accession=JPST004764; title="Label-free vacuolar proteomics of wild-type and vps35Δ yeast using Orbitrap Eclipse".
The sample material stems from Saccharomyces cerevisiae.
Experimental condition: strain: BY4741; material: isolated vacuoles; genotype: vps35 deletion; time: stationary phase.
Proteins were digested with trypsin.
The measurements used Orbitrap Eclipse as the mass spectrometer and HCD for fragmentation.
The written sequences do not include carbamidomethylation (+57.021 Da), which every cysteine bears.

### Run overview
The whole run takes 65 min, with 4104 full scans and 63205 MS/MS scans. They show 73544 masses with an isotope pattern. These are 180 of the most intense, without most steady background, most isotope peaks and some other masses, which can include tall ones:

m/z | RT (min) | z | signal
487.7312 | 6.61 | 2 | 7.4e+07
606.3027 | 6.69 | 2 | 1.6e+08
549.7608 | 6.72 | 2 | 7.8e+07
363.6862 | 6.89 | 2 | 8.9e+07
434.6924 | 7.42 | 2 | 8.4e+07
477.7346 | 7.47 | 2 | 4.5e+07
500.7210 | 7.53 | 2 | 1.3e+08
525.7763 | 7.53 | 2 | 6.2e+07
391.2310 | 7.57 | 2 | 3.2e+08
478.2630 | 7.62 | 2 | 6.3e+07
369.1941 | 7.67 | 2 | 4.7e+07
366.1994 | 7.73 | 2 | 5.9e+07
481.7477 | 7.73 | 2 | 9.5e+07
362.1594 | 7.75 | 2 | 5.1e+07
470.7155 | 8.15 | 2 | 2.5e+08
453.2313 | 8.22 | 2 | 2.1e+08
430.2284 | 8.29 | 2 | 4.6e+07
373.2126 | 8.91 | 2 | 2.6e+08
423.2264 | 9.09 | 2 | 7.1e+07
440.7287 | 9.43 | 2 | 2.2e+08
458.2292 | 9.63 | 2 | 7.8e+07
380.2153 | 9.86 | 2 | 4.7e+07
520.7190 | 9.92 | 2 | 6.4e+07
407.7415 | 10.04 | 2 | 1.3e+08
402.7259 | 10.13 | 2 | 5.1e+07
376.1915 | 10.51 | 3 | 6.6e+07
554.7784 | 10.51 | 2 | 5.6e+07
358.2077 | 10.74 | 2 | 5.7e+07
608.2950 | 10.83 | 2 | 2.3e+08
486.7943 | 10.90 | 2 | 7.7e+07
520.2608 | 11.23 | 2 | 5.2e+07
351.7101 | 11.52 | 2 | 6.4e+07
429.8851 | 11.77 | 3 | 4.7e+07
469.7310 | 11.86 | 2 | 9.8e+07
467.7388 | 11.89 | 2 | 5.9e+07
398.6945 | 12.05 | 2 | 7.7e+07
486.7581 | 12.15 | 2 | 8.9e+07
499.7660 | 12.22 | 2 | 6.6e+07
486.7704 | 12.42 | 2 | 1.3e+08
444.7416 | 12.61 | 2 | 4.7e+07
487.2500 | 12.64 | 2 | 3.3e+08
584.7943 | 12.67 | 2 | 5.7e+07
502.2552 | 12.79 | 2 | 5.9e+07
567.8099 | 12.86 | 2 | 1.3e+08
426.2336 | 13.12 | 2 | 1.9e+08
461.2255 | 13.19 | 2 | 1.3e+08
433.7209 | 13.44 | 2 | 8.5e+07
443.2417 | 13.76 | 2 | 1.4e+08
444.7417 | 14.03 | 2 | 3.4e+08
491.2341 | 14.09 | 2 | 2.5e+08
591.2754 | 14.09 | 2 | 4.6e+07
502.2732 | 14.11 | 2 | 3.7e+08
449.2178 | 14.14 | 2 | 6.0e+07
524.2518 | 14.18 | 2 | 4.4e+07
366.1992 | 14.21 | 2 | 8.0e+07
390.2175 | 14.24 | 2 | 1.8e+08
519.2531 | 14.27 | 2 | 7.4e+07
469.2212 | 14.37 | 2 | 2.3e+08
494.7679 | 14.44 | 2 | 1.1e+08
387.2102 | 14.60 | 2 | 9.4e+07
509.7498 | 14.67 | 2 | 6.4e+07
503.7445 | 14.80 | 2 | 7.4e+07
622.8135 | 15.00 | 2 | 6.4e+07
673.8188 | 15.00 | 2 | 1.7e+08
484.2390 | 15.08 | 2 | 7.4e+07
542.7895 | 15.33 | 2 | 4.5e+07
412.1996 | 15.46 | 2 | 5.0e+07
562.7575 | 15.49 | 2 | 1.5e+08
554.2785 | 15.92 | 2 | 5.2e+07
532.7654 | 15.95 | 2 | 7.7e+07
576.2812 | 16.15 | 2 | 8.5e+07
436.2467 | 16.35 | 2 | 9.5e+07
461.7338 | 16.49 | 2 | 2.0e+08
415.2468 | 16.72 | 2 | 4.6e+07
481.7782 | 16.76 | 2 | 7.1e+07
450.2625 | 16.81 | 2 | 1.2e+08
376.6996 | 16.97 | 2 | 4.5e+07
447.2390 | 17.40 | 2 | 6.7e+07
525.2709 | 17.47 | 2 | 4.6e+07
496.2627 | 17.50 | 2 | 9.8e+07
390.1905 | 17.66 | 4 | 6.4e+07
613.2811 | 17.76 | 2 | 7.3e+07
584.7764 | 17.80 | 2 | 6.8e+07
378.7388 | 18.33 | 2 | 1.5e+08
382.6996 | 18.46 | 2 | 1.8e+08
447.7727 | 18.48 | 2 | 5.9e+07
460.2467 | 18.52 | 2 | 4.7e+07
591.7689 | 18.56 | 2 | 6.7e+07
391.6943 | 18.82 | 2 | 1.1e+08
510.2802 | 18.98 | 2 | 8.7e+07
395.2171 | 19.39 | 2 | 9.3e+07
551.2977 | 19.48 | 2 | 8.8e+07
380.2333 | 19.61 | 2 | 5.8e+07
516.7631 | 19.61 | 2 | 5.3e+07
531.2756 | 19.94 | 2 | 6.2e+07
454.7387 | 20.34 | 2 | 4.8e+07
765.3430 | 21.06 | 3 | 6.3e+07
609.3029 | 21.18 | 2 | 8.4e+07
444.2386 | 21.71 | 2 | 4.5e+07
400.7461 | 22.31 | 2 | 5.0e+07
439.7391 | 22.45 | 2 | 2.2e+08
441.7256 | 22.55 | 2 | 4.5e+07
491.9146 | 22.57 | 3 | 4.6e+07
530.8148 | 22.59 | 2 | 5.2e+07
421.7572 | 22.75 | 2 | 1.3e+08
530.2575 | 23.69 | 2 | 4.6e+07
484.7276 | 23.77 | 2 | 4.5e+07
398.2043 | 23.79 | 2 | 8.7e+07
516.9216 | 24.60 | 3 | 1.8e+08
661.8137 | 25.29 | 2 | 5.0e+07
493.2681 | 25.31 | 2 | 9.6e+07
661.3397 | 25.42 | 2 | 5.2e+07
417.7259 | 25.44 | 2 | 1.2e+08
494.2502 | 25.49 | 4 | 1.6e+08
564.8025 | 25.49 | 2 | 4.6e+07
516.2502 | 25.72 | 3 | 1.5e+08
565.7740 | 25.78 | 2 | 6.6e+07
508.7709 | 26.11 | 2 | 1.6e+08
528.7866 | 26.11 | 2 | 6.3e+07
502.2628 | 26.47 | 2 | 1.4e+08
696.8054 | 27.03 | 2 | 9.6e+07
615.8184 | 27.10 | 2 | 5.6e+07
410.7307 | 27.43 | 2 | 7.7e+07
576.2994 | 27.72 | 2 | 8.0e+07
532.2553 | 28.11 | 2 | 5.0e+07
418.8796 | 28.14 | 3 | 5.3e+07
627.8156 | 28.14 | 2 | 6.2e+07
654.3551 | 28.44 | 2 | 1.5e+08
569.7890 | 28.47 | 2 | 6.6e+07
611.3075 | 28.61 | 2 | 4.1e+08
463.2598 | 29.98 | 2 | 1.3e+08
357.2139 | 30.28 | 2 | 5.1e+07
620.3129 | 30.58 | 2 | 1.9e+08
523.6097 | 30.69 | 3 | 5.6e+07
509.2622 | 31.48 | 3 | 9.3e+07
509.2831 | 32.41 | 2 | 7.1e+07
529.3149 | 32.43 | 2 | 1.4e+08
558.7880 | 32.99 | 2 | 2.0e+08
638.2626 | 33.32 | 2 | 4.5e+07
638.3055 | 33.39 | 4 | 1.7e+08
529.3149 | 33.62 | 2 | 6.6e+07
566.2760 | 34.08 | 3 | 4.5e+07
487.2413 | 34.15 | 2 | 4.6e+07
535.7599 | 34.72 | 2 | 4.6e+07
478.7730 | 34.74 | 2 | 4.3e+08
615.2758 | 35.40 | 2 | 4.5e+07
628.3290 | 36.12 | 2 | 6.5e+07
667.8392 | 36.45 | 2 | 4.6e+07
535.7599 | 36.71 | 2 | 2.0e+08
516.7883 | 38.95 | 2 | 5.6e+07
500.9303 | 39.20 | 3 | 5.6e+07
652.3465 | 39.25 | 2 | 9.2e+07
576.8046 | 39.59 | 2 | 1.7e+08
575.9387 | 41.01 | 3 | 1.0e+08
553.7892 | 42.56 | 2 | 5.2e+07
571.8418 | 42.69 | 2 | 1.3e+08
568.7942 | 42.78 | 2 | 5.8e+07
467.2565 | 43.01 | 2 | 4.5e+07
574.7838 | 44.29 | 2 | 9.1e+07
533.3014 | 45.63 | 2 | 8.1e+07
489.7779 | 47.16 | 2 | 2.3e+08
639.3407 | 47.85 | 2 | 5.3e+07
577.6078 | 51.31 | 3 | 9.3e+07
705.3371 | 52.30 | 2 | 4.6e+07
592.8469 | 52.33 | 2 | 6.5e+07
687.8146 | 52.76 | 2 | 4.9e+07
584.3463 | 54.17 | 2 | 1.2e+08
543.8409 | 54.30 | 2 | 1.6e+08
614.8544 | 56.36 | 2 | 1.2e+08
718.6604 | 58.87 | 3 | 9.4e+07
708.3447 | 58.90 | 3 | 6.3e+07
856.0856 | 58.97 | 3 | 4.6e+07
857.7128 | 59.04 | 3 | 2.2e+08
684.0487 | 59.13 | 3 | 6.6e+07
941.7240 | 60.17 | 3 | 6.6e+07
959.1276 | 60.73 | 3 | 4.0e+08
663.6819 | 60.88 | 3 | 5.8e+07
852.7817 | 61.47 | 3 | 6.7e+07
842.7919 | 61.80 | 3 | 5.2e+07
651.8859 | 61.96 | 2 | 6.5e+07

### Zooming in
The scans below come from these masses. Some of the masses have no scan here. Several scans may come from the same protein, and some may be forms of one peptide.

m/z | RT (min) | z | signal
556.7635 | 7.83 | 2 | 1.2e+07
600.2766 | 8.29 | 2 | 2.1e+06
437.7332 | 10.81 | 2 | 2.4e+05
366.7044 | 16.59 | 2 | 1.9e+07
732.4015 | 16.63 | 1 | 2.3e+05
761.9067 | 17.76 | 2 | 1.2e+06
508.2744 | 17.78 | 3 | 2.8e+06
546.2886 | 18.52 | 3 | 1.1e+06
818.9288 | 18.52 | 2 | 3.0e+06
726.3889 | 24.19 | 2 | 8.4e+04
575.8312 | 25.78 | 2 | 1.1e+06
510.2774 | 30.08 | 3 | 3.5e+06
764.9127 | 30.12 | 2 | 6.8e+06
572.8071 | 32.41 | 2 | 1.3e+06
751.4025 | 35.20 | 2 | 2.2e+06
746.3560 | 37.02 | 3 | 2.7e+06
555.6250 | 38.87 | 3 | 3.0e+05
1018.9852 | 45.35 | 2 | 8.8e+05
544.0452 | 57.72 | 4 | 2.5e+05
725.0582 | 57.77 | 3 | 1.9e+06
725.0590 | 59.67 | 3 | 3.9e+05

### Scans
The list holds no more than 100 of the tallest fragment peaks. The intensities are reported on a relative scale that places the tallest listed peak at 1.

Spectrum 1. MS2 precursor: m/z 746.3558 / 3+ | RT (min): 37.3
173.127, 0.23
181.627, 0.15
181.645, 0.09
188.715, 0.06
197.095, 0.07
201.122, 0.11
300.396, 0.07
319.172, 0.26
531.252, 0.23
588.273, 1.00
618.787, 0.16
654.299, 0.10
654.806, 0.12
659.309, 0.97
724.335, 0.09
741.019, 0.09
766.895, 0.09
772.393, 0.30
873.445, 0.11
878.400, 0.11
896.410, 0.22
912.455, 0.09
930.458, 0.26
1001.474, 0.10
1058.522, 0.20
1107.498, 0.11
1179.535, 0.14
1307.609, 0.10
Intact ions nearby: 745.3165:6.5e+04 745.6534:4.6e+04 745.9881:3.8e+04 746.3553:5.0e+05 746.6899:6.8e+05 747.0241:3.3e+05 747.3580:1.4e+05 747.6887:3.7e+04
Candidate sequences:
  SIEEVHGGSPWGAGTLAGPDGSR: 0.99
Protein: Flavoprotein-like protein YCP4 (YCP4, P25349)
Peak labels: 319.17 is y3; 531.25 is y5; 588.27 is y6; 659.31 is y7; 772.39 is y8; 873.45 is y9; 930.46 is y10; 1058.52 is y12; 201.12 is b2; 896.41 is b9; 1179.54 is b11; 618.79 is b12++; 1307.61 is b13; 654.30 is b13++; 912.46 is y10-H2O; 878.40 is b9-H2O; 724.34 is b15-H2O++; 173.13 is a2; 654.81 is b13++ 13C

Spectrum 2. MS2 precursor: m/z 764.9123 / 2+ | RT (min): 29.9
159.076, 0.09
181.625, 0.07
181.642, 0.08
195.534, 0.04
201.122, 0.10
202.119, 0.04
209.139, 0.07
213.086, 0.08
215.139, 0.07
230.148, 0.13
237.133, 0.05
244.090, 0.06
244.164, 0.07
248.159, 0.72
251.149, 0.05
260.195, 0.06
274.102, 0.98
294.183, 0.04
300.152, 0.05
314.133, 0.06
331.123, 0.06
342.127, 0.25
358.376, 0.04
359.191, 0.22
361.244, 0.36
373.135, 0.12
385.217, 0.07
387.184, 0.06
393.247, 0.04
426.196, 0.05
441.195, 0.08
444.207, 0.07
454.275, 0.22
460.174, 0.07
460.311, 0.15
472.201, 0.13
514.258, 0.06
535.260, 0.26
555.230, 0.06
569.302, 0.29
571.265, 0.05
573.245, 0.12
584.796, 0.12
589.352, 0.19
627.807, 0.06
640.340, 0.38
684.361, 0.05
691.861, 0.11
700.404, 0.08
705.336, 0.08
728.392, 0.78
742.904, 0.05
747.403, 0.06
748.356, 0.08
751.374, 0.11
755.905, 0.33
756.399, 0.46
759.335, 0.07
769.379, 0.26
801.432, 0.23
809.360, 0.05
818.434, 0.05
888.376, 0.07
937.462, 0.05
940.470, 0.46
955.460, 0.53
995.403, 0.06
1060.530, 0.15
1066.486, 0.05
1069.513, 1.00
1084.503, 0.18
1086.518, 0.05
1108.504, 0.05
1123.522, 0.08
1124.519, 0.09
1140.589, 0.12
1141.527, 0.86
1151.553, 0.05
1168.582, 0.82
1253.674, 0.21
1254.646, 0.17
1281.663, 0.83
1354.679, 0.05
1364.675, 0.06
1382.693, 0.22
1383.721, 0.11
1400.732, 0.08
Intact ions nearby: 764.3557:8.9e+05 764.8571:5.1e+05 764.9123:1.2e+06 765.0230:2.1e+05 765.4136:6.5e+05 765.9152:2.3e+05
Candidate sequences:
  RVEETLPDEVLTK: 0.99
Protein: Flavoprotein-like protein YCP4 (YCP4, P25349)
Peak labels: 248.16 is y2; 361.24 is y3; 460.31 is y4; 589.35 is y5; 801.43 is y7; 385.22 is b3; 514.26 is b4; 728.39 is b6; 940.47 is b8; 1069.51 is b9; 535.26 is b9++; 1168.58 is b10; 584.80 is b10++; 1281.66 is b11; 691.86 is b12++; 230.15 is y2-H2O; 1151.55 is b10-NH3; 1140.59 is a10; 1253.67 is a11; 755.91 is prec-H2O++; 756.40 is prec-NH3++; 213.09 is int PD; 215.14 is int TL; 342.13 is int PDE; 441.20 is int PDEV

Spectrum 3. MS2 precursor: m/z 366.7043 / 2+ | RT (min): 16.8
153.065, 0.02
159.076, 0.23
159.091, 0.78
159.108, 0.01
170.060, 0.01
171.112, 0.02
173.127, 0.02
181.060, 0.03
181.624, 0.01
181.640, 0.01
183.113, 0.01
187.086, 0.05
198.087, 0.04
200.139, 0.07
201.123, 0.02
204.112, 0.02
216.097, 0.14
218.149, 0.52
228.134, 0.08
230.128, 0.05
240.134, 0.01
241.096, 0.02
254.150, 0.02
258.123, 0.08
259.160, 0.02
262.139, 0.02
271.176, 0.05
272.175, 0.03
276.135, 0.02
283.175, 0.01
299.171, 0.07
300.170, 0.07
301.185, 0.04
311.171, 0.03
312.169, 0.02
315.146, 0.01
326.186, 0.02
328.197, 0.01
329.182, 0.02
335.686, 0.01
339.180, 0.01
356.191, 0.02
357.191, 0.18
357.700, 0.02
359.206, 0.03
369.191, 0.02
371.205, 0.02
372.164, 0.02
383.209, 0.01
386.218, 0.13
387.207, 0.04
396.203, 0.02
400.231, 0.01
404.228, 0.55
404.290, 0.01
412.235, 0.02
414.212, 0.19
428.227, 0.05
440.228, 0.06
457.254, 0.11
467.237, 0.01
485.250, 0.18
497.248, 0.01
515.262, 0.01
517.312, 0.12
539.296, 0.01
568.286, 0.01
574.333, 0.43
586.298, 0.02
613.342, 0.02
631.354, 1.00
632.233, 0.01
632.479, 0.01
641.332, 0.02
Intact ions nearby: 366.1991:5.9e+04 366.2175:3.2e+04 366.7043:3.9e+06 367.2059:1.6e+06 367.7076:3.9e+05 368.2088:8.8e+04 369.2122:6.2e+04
Candidate sequences:
  TGGLWAK: 0.99
Protein: Flavoprotein-like protein YCP4 (YCP4, P25349) (or a close relative)
Peak labels: 218.15 is y2; 404.23 is y3; 517.31 is y4; 259.16 is y4++; 574.33 is y5; 631.35 is y6; 159.08 is b2; 216.10 is b3; 329.18 is b4; 515.26 is b5; 586.30 is b6; 200.14 is y2-H2O; 201.12 is y2-NH3; 386.22 is y3-H2O; 198.09 is b3-H2O; 311.17 is b4-H2O; 497.25 is b5-H2O; 568.29 is b6-H2O; 301.19 is a4; 357.70 is prec-H2O++; 171.11 is int GL; 228.13 is int GGL; 230.13 is int WA-CO; 258.12 is int WA; 272.18 is int LW-CO; 300.17 is int LW; 357.19 is int GLW; 371.21 is int LWA; 414.21 is int GGLW; 428.23 is int GLWA; 159.09 is Imm-W

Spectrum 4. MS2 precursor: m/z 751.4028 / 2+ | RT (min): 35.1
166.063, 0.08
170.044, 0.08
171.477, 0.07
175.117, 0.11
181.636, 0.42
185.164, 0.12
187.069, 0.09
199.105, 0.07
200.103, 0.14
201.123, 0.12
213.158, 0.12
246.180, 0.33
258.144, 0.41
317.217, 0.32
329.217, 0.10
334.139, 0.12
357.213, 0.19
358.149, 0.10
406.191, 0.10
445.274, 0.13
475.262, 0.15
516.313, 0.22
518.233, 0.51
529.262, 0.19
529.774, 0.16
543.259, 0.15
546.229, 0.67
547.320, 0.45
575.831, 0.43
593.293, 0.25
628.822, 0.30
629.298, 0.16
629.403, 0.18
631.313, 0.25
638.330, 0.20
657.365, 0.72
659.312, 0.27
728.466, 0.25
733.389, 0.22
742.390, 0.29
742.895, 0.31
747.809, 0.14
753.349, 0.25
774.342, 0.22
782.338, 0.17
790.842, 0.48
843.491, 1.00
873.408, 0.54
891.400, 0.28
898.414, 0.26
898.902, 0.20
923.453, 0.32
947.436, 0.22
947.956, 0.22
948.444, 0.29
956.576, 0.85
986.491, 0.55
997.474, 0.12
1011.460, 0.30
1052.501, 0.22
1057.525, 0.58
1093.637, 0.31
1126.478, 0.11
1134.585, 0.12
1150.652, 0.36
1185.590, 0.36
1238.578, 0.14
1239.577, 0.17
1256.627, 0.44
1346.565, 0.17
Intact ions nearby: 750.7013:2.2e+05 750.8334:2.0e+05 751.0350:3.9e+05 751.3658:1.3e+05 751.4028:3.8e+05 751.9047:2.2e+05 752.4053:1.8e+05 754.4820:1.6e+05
Candidate sequences:
  STYGHIDVLAQAVK: 0.99
Protein: Flavoprotein-like protein YCP4 (YCP4, P25349)
Peak labels: 246.18 is y2; 317.22 is y3; 445.27 is y4; 516.31 is y5; 629.40 is y6; 728.47 is y7; 843.49 is y8; 956.58 is y9; 1093.64 is y10; 547.32 is y10++; 1150.65 is y11; 575.83 is y11++; 657.37 is y12++; 546.23 is b5; 659.31 is b6; 774.34 is b7; 873.41 is b8; 986.49 is b9; 1057.53 is b10; 529.26 is b10++; 1185.59 is b11; 593.29 is b11++; 1256.63 is b12; 628.82 is b12++; 334.14 is b3-H2O; 1239.58 is b12-NH3; 518.23 is a5; 742.39 is prec-H2O++; 742.90 is prec-NH3++; 185.16 is int VL-CO; 200.10 is int AQ; 213.16 is int VL; 358.15 is int YGH

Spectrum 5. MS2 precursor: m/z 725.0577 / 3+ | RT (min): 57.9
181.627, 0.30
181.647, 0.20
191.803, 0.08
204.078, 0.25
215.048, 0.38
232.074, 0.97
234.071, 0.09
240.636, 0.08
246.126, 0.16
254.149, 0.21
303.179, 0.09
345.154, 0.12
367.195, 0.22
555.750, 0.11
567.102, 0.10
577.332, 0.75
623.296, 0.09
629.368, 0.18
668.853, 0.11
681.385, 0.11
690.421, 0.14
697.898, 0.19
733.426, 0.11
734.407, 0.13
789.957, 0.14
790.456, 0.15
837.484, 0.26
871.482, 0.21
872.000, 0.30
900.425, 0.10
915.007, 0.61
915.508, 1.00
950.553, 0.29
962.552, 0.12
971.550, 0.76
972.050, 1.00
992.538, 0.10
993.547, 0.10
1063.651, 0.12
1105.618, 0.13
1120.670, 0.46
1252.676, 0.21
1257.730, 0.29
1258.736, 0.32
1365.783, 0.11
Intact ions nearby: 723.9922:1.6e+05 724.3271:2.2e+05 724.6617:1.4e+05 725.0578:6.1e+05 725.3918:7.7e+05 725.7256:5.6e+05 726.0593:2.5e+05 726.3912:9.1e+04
Candidate sequences:
  ACLSYLAHHGIIFLPLGYK: 0.99
Protein: Flavoprotein-like protein YCP4 (YCP4, P25349)
Peak labels: 367.20 is y3; 577.33 is y5; 690.42 is y6; 837.48 is y7; 1063.65 is y9; 1120.67 is y10; 1257.73 is y11; 629.37 is y11++; 697.90 is y12++; 733.43 is y13++; 789.96 is y14++; 871.48 is y15++; 915.01 is y16++; 971.55 is y17++; 232.07 is b2; 345.15 is b3; 962.55 is y17-H2O++; 204.08 is a2; 790.46 is y14++ 13C; 915.51 is y16++ 13C; 972.05 is y17++ 13C; 1258.74 is y11 13C

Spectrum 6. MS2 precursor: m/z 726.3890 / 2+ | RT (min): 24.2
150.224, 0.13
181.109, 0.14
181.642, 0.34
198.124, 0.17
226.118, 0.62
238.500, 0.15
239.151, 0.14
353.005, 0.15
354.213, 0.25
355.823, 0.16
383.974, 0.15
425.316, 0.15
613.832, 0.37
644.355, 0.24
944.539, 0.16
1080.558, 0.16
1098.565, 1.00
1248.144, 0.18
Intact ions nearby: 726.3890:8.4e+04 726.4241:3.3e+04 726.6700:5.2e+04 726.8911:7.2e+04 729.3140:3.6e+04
Candidate sequences:
  PQKPEDIPVATEK: 0.85
Protein: Flavoprotein-like protein YCP4 (YCP4, P25349)
Peak labels: 644.36 is y6; 1098.57 is y10; 613.83 is y11++; 226.12 is b2; 354.21 is b3; 1080.56 is y10-H2O; 198.12 is a2

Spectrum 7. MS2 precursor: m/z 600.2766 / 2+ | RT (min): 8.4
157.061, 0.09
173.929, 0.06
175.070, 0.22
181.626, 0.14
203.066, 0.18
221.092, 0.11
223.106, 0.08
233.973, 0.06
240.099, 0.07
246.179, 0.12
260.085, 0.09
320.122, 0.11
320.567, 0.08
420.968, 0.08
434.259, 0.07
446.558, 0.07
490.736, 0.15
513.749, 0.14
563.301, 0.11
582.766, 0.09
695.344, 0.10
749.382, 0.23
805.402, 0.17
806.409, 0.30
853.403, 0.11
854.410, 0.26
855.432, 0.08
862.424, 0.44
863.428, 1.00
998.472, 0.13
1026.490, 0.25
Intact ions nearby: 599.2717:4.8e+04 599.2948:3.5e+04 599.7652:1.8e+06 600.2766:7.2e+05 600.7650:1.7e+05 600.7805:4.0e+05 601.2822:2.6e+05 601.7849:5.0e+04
Candidate sequences:
  SSYGGGQESTVK: 0.99
Protein: Flavoprotein-like protein YCP4 (YCP4, P25349)
Peak labels: 246.18 is y2; 434.26 is y4; 563.30 is y5; 805.40 is y8; 862.42 is y9; 175.07 is b2; 157.06 is b2-H2O; 320.12 is b3-H2O

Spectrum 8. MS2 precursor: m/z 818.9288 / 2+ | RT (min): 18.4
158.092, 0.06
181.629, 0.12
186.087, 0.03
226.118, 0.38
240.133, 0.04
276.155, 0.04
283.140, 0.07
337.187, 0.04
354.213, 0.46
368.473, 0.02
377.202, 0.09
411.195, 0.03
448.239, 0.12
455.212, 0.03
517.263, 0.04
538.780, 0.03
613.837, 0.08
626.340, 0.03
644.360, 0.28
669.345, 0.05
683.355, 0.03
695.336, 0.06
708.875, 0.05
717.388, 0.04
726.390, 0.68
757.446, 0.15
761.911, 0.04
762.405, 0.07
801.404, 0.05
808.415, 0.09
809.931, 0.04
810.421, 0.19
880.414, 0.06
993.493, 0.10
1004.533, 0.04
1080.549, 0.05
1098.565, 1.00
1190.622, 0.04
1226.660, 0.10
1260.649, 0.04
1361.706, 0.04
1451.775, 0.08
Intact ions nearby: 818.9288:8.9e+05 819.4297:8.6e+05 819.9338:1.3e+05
Relative to scan 6, this peptide measures about 185.08 Da heavier. Recurring here: that scan's y6, y10 and y11++. Shifted by that mass: that scan's b2 to 411.20 (b4 here).
Candidate sequences:
  NAPQKPEDIPVATEK: 0.99
Protein: Flavoprotein-like protein YCP4 (YCP4, P25349)
Peak labels: 276.16 is y2; 377.20 is y3; 448.24 is y4; 644.36 is y6; 757.45 is y7; 1098.57 is y10; 1226.66 is y11; 613.84 is y11++; 1451.78 is y13; 726.39 is y13++; 761.91 is y14++; 186.09 is b2; 283.14 is b3; 411.20 is b4; 880.41 is b8; 993.49 is b9; 1260.65 is b12; 1361.71 is b13; 1080.55 is y10-H2O; 669.35 is y12-NH3++; 717.39 is y13-H2O++; 158.09 is a2; 809.93 is prec-H2O++; 810.42 is prec-NH3++; 226.12 is int PQ; 354.21 is int PQK; 455.21 is int PEDI; 695.34 is int PQKPED

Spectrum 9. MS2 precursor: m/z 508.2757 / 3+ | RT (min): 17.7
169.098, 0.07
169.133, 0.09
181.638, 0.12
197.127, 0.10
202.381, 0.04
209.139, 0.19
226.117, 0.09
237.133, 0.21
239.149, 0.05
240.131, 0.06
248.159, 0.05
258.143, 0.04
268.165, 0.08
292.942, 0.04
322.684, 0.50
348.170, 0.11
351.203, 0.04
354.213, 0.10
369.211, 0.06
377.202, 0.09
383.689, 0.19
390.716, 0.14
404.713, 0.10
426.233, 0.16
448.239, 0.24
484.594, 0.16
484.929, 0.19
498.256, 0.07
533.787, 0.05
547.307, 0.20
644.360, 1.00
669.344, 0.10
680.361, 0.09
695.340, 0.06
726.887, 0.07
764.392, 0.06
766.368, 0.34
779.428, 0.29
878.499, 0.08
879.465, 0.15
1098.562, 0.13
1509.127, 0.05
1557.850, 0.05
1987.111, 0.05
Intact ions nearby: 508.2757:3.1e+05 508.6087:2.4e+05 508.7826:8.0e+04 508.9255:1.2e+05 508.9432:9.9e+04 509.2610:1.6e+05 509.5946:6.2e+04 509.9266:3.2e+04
Against scan 8, the neutral mass is about 114.04 Da lighter. Recurring here: that scan's y3, y4, y6 and y10. Shifted by that mass: that scan's b3 to 169.10 (b2 here), b8 to 766.37 (b7 here).
Candidate sequences:
  APQKPEDIPVATEK: 0.99
Protein: Flavoprotein-like protein YCP4 (YCP4, P25349)
Peak labels: 377.20 is y3; 448.24 is y4; 547.31 is y5; 644.36 is y6; 322.68 is y6++; 1098.56 is y10; 484.59 is y13+++; 169.10 is b2; 766.37 is b7; 383.69 is b7++; 258.14 is y2-H2O; 669.34 is y12-NH3++; 169.13 is int PV-CO; 197.13 is int PV; 226.12 is int PQ; 268.17 is int PVA; 354.21 is int PQK; 369.21 is int PVAT; 498.26 is int PVATE; 484.93 is y13+++ 13C

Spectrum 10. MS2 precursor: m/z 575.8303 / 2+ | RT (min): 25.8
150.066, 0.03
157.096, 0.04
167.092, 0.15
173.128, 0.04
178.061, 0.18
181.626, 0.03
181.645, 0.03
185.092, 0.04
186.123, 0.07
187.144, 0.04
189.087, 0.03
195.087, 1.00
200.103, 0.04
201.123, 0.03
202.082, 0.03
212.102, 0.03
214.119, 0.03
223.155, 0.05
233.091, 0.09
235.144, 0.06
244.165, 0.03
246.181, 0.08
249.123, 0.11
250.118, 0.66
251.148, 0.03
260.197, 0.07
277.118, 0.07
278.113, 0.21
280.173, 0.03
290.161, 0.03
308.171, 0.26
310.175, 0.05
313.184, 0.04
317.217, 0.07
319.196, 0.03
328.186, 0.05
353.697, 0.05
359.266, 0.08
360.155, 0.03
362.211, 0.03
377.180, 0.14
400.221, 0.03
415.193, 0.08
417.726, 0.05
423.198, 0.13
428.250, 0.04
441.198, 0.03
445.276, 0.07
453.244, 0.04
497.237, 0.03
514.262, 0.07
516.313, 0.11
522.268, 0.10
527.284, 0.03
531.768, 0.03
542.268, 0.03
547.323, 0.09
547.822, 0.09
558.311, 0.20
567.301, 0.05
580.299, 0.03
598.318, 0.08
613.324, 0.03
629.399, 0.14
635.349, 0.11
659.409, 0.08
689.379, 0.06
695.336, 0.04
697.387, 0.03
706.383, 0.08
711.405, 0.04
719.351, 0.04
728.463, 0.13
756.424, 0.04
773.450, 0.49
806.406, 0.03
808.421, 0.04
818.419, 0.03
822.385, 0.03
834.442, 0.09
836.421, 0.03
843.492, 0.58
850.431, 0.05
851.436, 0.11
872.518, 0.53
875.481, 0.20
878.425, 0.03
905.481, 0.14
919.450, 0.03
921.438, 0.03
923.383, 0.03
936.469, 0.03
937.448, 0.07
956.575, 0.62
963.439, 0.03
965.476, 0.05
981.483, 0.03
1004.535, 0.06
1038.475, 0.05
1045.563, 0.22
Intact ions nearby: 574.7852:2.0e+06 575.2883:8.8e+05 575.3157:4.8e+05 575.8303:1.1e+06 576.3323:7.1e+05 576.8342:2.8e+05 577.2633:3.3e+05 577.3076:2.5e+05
Relative to scan 4, the neutral mass is about 351.14 Da lighter. Recurring here: that scan's y3, y4, y5, y6, y7, y8, y9 and y10++. Shifted by that mass: scan 4's b5 to 195.09 (b2 here), b6 to 308.17 (b3 here), b7 to 423.20 (b4 here), b8 to 522.27 (b5 here), b9 to 635.35 (b6 here).
Candidate sequences:
  GHIDVLAQAVK: 0.99
Protein: Flavoprotein-like protein YCP4 (YCP4, P25349)
Peak labels: 246.18 is y2; 317.22 is y3; 445.28 is y4; 516.31 is y5; 629.40 is y6; 728.46 is y7; 843.49 is y8; 956.58 is y9; 547.32 is y10++; 195.09 is b2; 308.17 is b3; 423.20 is b4; 522.27 is b5; 635.35 is b6; 706.38 is b7; 353.70 is b7++; 834.44 is b8; 417.73 is b8++; 905.48 is b9; 453.24 is b9++; 428.25 is y4-NH3; 290.16 is b3-H2O; 167.09 is a2; 280.17 is a3; 200.10 is int AQ; 223.16 is int HI-CO; 251.15 is int HI; 313.18 is int LAQ; 328.19 is int IDV; 547.82 is y10++ 13C

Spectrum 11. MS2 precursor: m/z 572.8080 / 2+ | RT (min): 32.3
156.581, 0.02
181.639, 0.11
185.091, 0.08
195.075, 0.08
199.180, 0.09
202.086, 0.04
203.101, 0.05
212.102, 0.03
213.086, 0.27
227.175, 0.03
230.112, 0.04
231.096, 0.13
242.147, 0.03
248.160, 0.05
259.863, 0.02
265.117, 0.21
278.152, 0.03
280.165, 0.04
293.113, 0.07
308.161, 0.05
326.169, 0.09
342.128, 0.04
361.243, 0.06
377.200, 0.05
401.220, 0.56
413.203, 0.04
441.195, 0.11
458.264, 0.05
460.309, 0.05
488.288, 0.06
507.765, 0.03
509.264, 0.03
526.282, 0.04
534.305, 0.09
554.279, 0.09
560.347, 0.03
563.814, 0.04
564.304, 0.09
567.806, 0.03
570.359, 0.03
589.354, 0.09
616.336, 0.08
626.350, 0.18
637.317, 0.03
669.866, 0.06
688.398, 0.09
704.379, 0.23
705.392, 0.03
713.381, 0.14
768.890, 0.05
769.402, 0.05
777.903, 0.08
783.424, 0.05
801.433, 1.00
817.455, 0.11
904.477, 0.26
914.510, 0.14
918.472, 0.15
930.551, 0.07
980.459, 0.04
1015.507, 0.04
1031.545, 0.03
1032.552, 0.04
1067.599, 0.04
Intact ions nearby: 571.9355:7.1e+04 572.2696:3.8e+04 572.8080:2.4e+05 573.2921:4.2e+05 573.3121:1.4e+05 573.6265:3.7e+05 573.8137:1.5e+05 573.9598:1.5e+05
Relative to scan 2, the neutral mass is about 384.21 Da lighter. Shared peaks include scan 2's y2, y3, y4, y5 and y7.
Candidate sequences:
  ETLPDEVLTK: 0.99
Protein: Flavoprotein-like protein YCP4 (YCP4, P25349)
Peak labels: 248.16 is y2; 361.24 is y3; 460.31 is y4; 589.35 is y5; 704.38 is y6; 801.43 is y7; 401.22 is y7++; 914.51 is y8; 231.10 is b2; 783.42 is y7-H2O; 213.09 is b2-H2O; 326.17 is b3-H2O; 203.10 is a2; 342.13 is int PDE; 441.20 is int PDEV; 554.28 is int PDEVL

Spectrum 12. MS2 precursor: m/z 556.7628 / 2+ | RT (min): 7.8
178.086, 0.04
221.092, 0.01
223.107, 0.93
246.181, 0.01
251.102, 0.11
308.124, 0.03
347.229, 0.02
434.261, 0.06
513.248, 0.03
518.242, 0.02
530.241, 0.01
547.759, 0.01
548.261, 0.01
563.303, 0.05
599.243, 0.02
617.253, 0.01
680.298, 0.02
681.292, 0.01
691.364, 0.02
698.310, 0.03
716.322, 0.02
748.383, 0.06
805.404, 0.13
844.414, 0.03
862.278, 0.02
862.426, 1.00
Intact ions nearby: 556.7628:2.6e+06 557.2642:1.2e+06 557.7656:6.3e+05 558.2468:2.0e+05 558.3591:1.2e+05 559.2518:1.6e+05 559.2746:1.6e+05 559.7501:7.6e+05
Relative to scan 7, the neutral mass is about 87.03 Da lighter. Shared peaks include scan 7's y2, y4, y5, y8 and y9.
Candidate sequences:
  SYGGGQESTVK: 0.99
Protein: Flavoprotein-like protein YCP4 (YCP4, P25349)
Peak labels: 246.18 is y2; 347.23 is y3; 434.26 is y4; 563.30 is y5; 691.36 is y6; 748.38 is y7; 805.40 is y8; 862.43 is y9; 513.25 is y10++; 251.10 is b2; 308.12 is b3; 844.41 is y9-H2O; 223.11 is a2; 547.76 is prec-H2O++; 221.09 is int YG; 548.26 is prec-H2O++ 13C

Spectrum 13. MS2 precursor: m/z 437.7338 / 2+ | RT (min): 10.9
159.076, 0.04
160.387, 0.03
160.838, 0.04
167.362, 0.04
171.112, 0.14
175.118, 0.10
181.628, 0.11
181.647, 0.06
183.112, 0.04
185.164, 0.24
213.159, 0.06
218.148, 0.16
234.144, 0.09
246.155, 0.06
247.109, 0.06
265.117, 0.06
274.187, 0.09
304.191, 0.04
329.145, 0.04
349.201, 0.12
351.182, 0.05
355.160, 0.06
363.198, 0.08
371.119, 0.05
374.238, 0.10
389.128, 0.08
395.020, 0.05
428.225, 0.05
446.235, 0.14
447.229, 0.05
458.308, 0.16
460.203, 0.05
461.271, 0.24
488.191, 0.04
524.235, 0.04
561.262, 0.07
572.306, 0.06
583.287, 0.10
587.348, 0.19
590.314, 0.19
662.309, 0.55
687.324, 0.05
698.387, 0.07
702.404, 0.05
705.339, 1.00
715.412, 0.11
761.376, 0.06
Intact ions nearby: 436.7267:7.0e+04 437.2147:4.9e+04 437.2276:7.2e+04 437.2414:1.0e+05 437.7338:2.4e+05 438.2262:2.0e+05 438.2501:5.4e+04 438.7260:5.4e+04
Candidate sequences:
  LVTDEAAR: 0.99
Protein: RNA polymerase I termination factor (NSI1, Q12457)
Peak labels: 175.12 is y1; 246.16 is y2; 446.24 is y4; 561.26 is y5; 662.31 is y6; 761.38 is y7; 213.16 is b2; 428.23 is y4-H2O; 185.16 is a2

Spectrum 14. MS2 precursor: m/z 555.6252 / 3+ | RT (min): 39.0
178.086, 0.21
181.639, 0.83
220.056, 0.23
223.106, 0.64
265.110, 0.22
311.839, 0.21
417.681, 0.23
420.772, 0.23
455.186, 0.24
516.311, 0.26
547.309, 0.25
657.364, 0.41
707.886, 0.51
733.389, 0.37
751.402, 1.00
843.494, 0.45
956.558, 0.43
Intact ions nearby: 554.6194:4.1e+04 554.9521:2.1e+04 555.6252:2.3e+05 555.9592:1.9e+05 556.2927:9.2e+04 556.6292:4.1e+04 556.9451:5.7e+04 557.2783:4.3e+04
Relative to scan 4, this peptide measures about 163.06 Da heavier. Recurring here: that scan's y5, y8 and y12++.
Candidate sequences:
  YSTYGHIDVLAQAVK: 0.90
Protein: Flavoprotein-like protein YCP4 (YCP4, P25349)
Peak labels: 516.31 is y5; 843.49 is y8; 657.36 is y12++; 707.89 is y13++; 751.40 is y14++; 223.11 is a2

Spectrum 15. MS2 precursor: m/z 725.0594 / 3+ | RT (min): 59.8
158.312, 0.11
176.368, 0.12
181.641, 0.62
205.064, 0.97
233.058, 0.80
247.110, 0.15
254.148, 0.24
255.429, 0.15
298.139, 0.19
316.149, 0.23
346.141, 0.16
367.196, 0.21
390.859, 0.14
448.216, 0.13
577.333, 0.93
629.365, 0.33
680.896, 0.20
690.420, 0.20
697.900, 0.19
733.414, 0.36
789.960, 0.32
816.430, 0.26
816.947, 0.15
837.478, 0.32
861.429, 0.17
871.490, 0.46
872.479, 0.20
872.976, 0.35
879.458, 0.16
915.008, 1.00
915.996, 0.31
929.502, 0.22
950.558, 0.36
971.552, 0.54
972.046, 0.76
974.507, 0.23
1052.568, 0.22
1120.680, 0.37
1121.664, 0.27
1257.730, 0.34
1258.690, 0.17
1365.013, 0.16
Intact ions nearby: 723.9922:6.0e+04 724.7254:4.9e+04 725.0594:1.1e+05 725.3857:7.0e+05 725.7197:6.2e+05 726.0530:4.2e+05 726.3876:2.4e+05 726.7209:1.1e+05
The same precursor as scan 5, but 2 min later. The peaks in common include scan 5's y11, y11++, y12++, y13++, y14++, y15++, y16++ and y17++.
Candidate sequences:
  ACLSYLAHHGIIFLPLGYK: 0.99
Protein: Flavoprotein-like protein YCP4 (YCP4, P25349)
Peak labels: 367.20 is y3; 577.33 is y5; 690.42 is y6; 837.48 is y7; 950.56 is y8; 1120.68 is y10; 1257.73 is y11; 629.37 is y11++; 697.90 is y12++; 733.41 is y13++; 789.96 is y14++; 871.49 is y15++; 915.01 is y16++; 971.55 is y17++; 972.05 is y17++ 13C

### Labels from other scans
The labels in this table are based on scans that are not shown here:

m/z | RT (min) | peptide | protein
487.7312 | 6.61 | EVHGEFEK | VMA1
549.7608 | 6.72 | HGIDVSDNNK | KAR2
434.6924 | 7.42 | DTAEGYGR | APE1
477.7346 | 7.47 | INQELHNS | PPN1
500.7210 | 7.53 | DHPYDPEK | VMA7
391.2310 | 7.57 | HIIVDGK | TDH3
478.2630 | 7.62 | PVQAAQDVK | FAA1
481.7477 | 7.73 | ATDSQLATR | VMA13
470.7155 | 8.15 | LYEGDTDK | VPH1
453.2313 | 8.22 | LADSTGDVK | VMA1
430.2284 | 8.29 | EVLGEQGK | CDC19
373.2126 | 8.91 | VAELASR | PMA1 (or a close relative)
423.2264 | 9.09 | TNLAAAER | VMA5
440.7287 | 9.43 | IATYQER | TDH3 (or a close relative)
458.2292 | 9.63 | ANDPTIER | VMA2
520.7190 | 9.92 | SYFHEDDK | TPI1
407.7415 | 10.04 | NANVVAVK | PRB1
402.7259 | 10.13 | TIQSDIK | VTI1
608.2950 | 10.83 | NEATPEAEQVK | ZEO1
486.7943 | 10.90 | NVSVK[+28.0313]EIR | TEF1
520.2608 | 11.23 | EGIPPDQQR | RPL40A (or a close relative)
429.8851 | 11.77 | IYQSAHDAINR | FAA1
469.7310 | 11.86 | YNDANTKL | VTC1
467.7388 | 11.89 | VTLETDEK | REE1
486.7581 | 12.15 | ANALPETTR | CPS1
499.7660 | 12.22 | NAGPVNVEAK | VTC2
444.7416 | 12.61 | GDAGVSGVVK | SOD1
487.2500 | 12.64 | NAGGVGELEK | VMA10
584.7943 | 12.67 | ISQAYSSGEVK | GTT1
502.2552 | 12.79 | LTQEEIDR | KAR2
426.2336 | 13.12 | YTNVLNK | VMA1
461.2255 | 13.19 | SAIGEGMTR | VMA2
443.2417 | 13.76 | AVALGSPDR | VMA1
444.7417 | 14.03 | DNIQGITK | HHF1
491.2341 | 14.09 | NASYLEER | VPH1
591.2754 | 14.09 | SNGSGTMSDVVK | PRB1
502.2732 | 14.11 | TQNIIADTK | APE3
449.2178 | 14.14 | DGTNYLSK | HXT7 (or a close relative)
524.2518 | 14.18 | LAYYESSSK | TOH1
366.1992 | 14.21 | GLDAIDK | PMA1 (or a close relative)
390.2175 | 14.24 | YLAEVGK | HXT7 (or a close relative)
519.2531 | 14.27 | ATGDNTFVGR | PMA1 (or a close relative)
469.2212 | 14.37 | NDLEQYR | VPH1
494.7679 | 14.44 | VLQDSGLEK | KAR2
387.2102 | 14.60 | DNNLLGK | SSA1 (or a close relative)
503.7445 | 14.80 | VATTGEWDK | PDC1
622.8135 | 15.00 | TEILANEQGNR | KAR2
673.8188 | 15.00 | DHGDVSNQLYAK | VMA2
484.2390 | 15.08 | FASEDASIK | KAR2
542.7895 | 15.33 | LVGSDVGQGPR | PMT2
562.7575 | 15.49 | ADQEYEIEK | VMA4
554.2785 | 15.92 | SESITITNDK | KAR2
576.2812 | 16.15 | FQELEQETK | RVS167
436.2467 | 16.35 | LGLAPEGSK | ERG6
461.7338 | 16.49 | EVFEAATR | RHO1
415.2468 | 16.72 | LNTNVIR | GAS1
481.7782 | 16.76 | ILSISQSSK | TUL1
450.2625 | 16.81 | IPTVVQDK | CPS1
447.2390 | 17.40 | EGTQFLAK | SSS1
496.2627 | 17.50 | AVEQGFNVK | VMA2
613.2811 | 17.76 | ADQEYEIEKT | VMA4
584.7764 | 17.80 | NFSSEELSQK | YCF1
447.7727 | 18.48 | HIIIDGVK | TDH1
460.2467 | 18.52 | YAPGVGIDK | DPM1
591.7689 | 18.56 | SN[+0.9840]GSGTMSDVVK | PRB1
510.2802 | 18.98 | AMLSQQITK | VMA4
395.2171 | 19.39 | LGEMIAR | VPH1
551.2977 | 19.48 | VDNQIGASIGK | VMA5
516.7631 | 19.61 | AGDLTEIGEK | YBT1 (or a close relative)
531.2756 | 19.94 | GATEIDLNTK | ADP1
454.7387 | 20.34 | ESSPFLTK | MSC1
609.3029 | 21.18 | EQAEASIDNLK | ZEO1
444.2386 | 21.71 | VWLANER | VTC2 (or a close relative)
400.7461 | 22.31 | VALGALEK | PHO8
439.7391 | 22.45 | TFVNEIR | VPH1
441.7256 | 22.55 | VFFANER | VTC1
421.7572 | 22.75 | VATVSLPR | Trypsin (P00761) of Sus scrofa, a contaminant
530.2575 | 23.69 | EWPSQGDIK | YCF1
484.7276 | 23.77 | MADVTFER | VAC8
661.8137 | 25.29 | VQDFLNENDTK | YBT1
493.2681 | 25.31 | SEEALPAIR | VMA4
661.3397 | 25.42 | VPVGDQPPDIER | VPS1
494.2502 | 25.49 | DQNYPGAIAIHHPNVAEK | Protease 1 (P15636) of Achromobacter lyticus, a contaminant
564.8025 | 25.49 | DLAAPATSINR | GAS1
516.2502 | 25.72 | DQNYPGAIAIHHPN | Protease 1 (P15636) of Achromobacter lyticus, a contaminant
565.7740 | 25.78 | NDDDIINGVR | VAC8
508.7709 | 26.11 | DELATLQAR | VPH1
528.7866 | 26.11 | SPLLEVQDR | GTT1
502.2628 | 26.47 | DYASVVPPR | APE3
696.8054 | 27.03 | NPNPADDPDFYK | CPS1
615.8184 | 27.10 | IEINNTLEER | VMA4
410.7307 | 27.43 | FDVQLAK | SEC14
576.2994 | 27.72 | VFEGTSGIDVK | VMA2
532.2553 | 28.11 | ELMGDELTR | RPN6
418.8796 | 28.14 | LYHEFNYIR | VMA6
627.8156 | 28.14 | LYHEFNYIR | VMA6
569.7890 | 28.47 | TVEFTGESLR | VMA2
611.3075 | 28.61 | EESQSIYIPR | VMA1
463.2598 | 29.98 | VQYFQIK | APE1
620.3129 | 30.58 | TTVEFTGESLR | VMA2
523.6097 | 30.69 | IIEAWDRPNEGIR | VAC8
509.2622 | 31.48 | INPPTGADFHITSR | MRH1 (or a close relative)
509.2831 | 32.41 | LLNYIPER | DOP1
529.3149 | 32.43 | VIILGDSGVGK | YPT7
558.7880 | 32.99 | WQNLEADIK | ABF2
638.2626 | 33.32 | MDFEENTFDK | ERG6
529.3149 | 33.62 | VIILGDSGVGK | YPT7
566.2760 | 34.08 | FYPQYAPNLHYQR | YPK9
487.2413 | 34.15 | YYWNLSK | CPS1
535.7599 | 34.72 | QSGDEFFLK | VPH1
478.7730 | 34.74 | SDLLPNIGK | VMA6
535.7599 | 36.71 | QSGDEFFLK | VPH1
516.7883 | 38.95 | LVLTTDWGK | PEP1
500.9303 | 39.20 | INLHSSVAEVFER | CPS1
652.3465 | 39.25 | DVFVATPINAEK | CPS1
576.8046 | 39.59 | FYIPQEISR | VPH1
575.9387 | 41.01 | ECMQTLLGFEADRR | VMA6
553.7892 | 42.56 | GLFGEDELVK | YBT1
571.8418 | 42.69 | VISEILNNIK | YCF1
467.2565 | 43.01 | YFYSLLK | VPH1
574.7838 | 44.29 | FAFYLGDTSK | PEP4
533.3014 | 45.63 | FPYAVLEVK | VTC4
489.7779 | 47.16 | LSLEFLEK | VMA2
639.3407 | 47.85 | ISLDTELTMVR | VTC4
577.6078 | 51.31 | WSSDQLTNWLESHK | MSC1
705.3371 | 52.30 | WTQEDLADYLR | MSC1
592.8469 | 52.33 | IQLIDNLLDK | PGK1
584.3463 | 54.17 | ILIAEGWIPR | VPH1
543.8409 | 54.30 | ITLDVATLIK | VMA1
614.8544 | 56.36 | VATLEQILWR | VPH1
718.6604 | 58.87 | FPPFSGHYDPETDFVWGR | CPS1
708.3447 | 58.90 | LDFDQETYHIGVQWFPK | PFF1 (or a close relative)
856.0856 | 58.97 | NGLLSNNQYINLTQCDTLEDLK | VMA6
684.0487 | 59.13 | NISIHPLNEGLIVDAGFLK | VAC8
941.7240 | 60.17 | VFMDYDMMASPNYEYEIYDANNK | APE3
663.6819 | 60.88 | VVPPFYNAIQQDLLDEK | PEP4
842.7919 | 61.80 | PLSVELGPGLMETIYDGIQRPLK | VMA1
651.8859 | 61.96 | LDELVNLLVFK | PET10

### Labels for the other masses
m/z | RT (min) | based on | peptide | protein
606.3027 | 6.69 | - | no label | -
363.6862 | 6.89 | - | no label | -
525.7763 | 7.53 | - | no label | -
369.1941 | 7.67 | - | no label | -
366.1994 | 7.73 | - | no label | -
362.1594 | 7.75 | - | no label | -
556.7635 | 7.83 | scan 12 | SYGGGQESTVK | YCP4
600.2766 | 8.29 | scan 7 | SSYGGGQESTVK | YCP4
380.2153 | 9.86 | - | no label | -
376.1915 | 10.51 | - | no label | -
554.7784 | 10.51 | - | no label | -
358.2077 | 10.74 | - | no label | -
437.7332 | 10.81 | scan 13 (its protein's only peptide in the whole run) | LVTDEAAR | NSI1 (rests on one peptide)
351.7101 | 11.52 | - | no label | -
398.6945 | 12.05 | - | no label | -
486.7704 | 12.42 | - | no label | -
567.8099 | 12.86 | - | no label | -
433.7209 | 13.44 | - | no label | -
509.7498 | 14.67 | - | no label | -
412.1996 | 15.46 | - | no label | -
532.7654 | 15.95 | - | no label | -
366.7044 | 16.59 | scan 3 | TGGLWAK | YCP4 (or a close relative)
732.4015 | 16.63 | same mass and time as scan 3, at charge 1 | TGGLWAK | YCP4 (or a close relative)
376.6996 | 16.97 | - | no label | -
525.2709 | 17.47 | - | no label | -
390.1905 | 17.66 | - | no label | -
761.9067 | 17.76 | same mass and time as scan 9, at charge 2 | APQKPEDIPVATEK | YCP4
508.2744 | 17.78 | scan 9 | APQKPEDIPVATEK | YCP4
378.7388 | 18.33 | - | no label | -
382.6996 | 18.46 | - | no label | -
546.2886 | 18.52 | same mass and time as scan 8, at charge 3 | NAPQKPEDIPVATEK | YCP4
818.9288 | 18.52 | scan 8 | NAPQKPEDIPVATEK | YCP4
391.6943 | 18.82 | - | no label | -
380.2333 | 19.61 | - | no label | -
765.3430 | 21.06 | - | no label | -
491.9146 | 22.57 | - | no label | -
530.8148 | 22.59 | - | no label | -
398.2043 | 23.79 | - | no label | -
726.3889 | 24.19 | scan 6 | PQKPEDIPVATEK | YCP4
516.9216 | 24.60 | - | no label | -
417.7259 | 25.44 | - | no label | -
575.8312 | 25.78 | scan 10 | GHIDVLAQAVK | YCP4
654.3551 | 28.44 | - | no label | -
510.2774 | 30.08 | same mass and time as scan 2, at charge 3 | RVEETLPDEVLTK | YCP4
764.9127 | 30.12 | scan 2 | RVEETLPDEVLTK | YCP4
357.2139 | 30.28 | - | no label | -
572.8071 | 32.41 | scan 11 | ETLPDEVLTK | YCP4
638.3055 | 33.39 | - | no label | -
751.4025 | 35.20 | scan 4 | STYGHIDVLAQAVK | YCP4
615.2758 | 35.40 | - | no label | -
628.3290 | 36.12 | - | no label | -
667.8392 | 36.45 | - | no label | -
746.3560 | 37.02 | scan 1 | SIEEVHGGSPWGAGTLAGPDGSR | YCP4
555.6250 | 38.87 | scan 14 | YSTYGHIDVLAQAVK | YCP4
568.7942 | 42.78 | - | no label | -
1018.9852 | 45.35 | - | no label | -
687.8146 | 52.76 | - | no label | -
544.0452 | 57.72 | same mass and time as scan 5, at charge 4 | ACLSYLAHHGIIFLPLGYK | YCP4
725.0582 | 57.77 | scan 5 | ACLSYLAHHGIIFLPLGYK | YCP4
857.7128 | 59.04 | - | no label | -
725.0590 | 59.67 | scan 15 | ACLSYLAHHGIIFLPLGYK | YCP4
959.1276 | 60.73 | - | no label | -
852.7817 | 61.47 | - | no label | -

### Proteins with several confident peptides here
- Scans 1, 2, 3, 4, 5, 6, 7, 8, 9, 10, 11, 12, 14 and 15: 13 peptides of Flavoprotein-like protein YCP4 (YCP4, P25349). These scans cover residues 9-23, 37-49, 51-65, 95-101, 116-146 and 154-176 of its 247 residues. 1 of the peptides could also come from a close relative.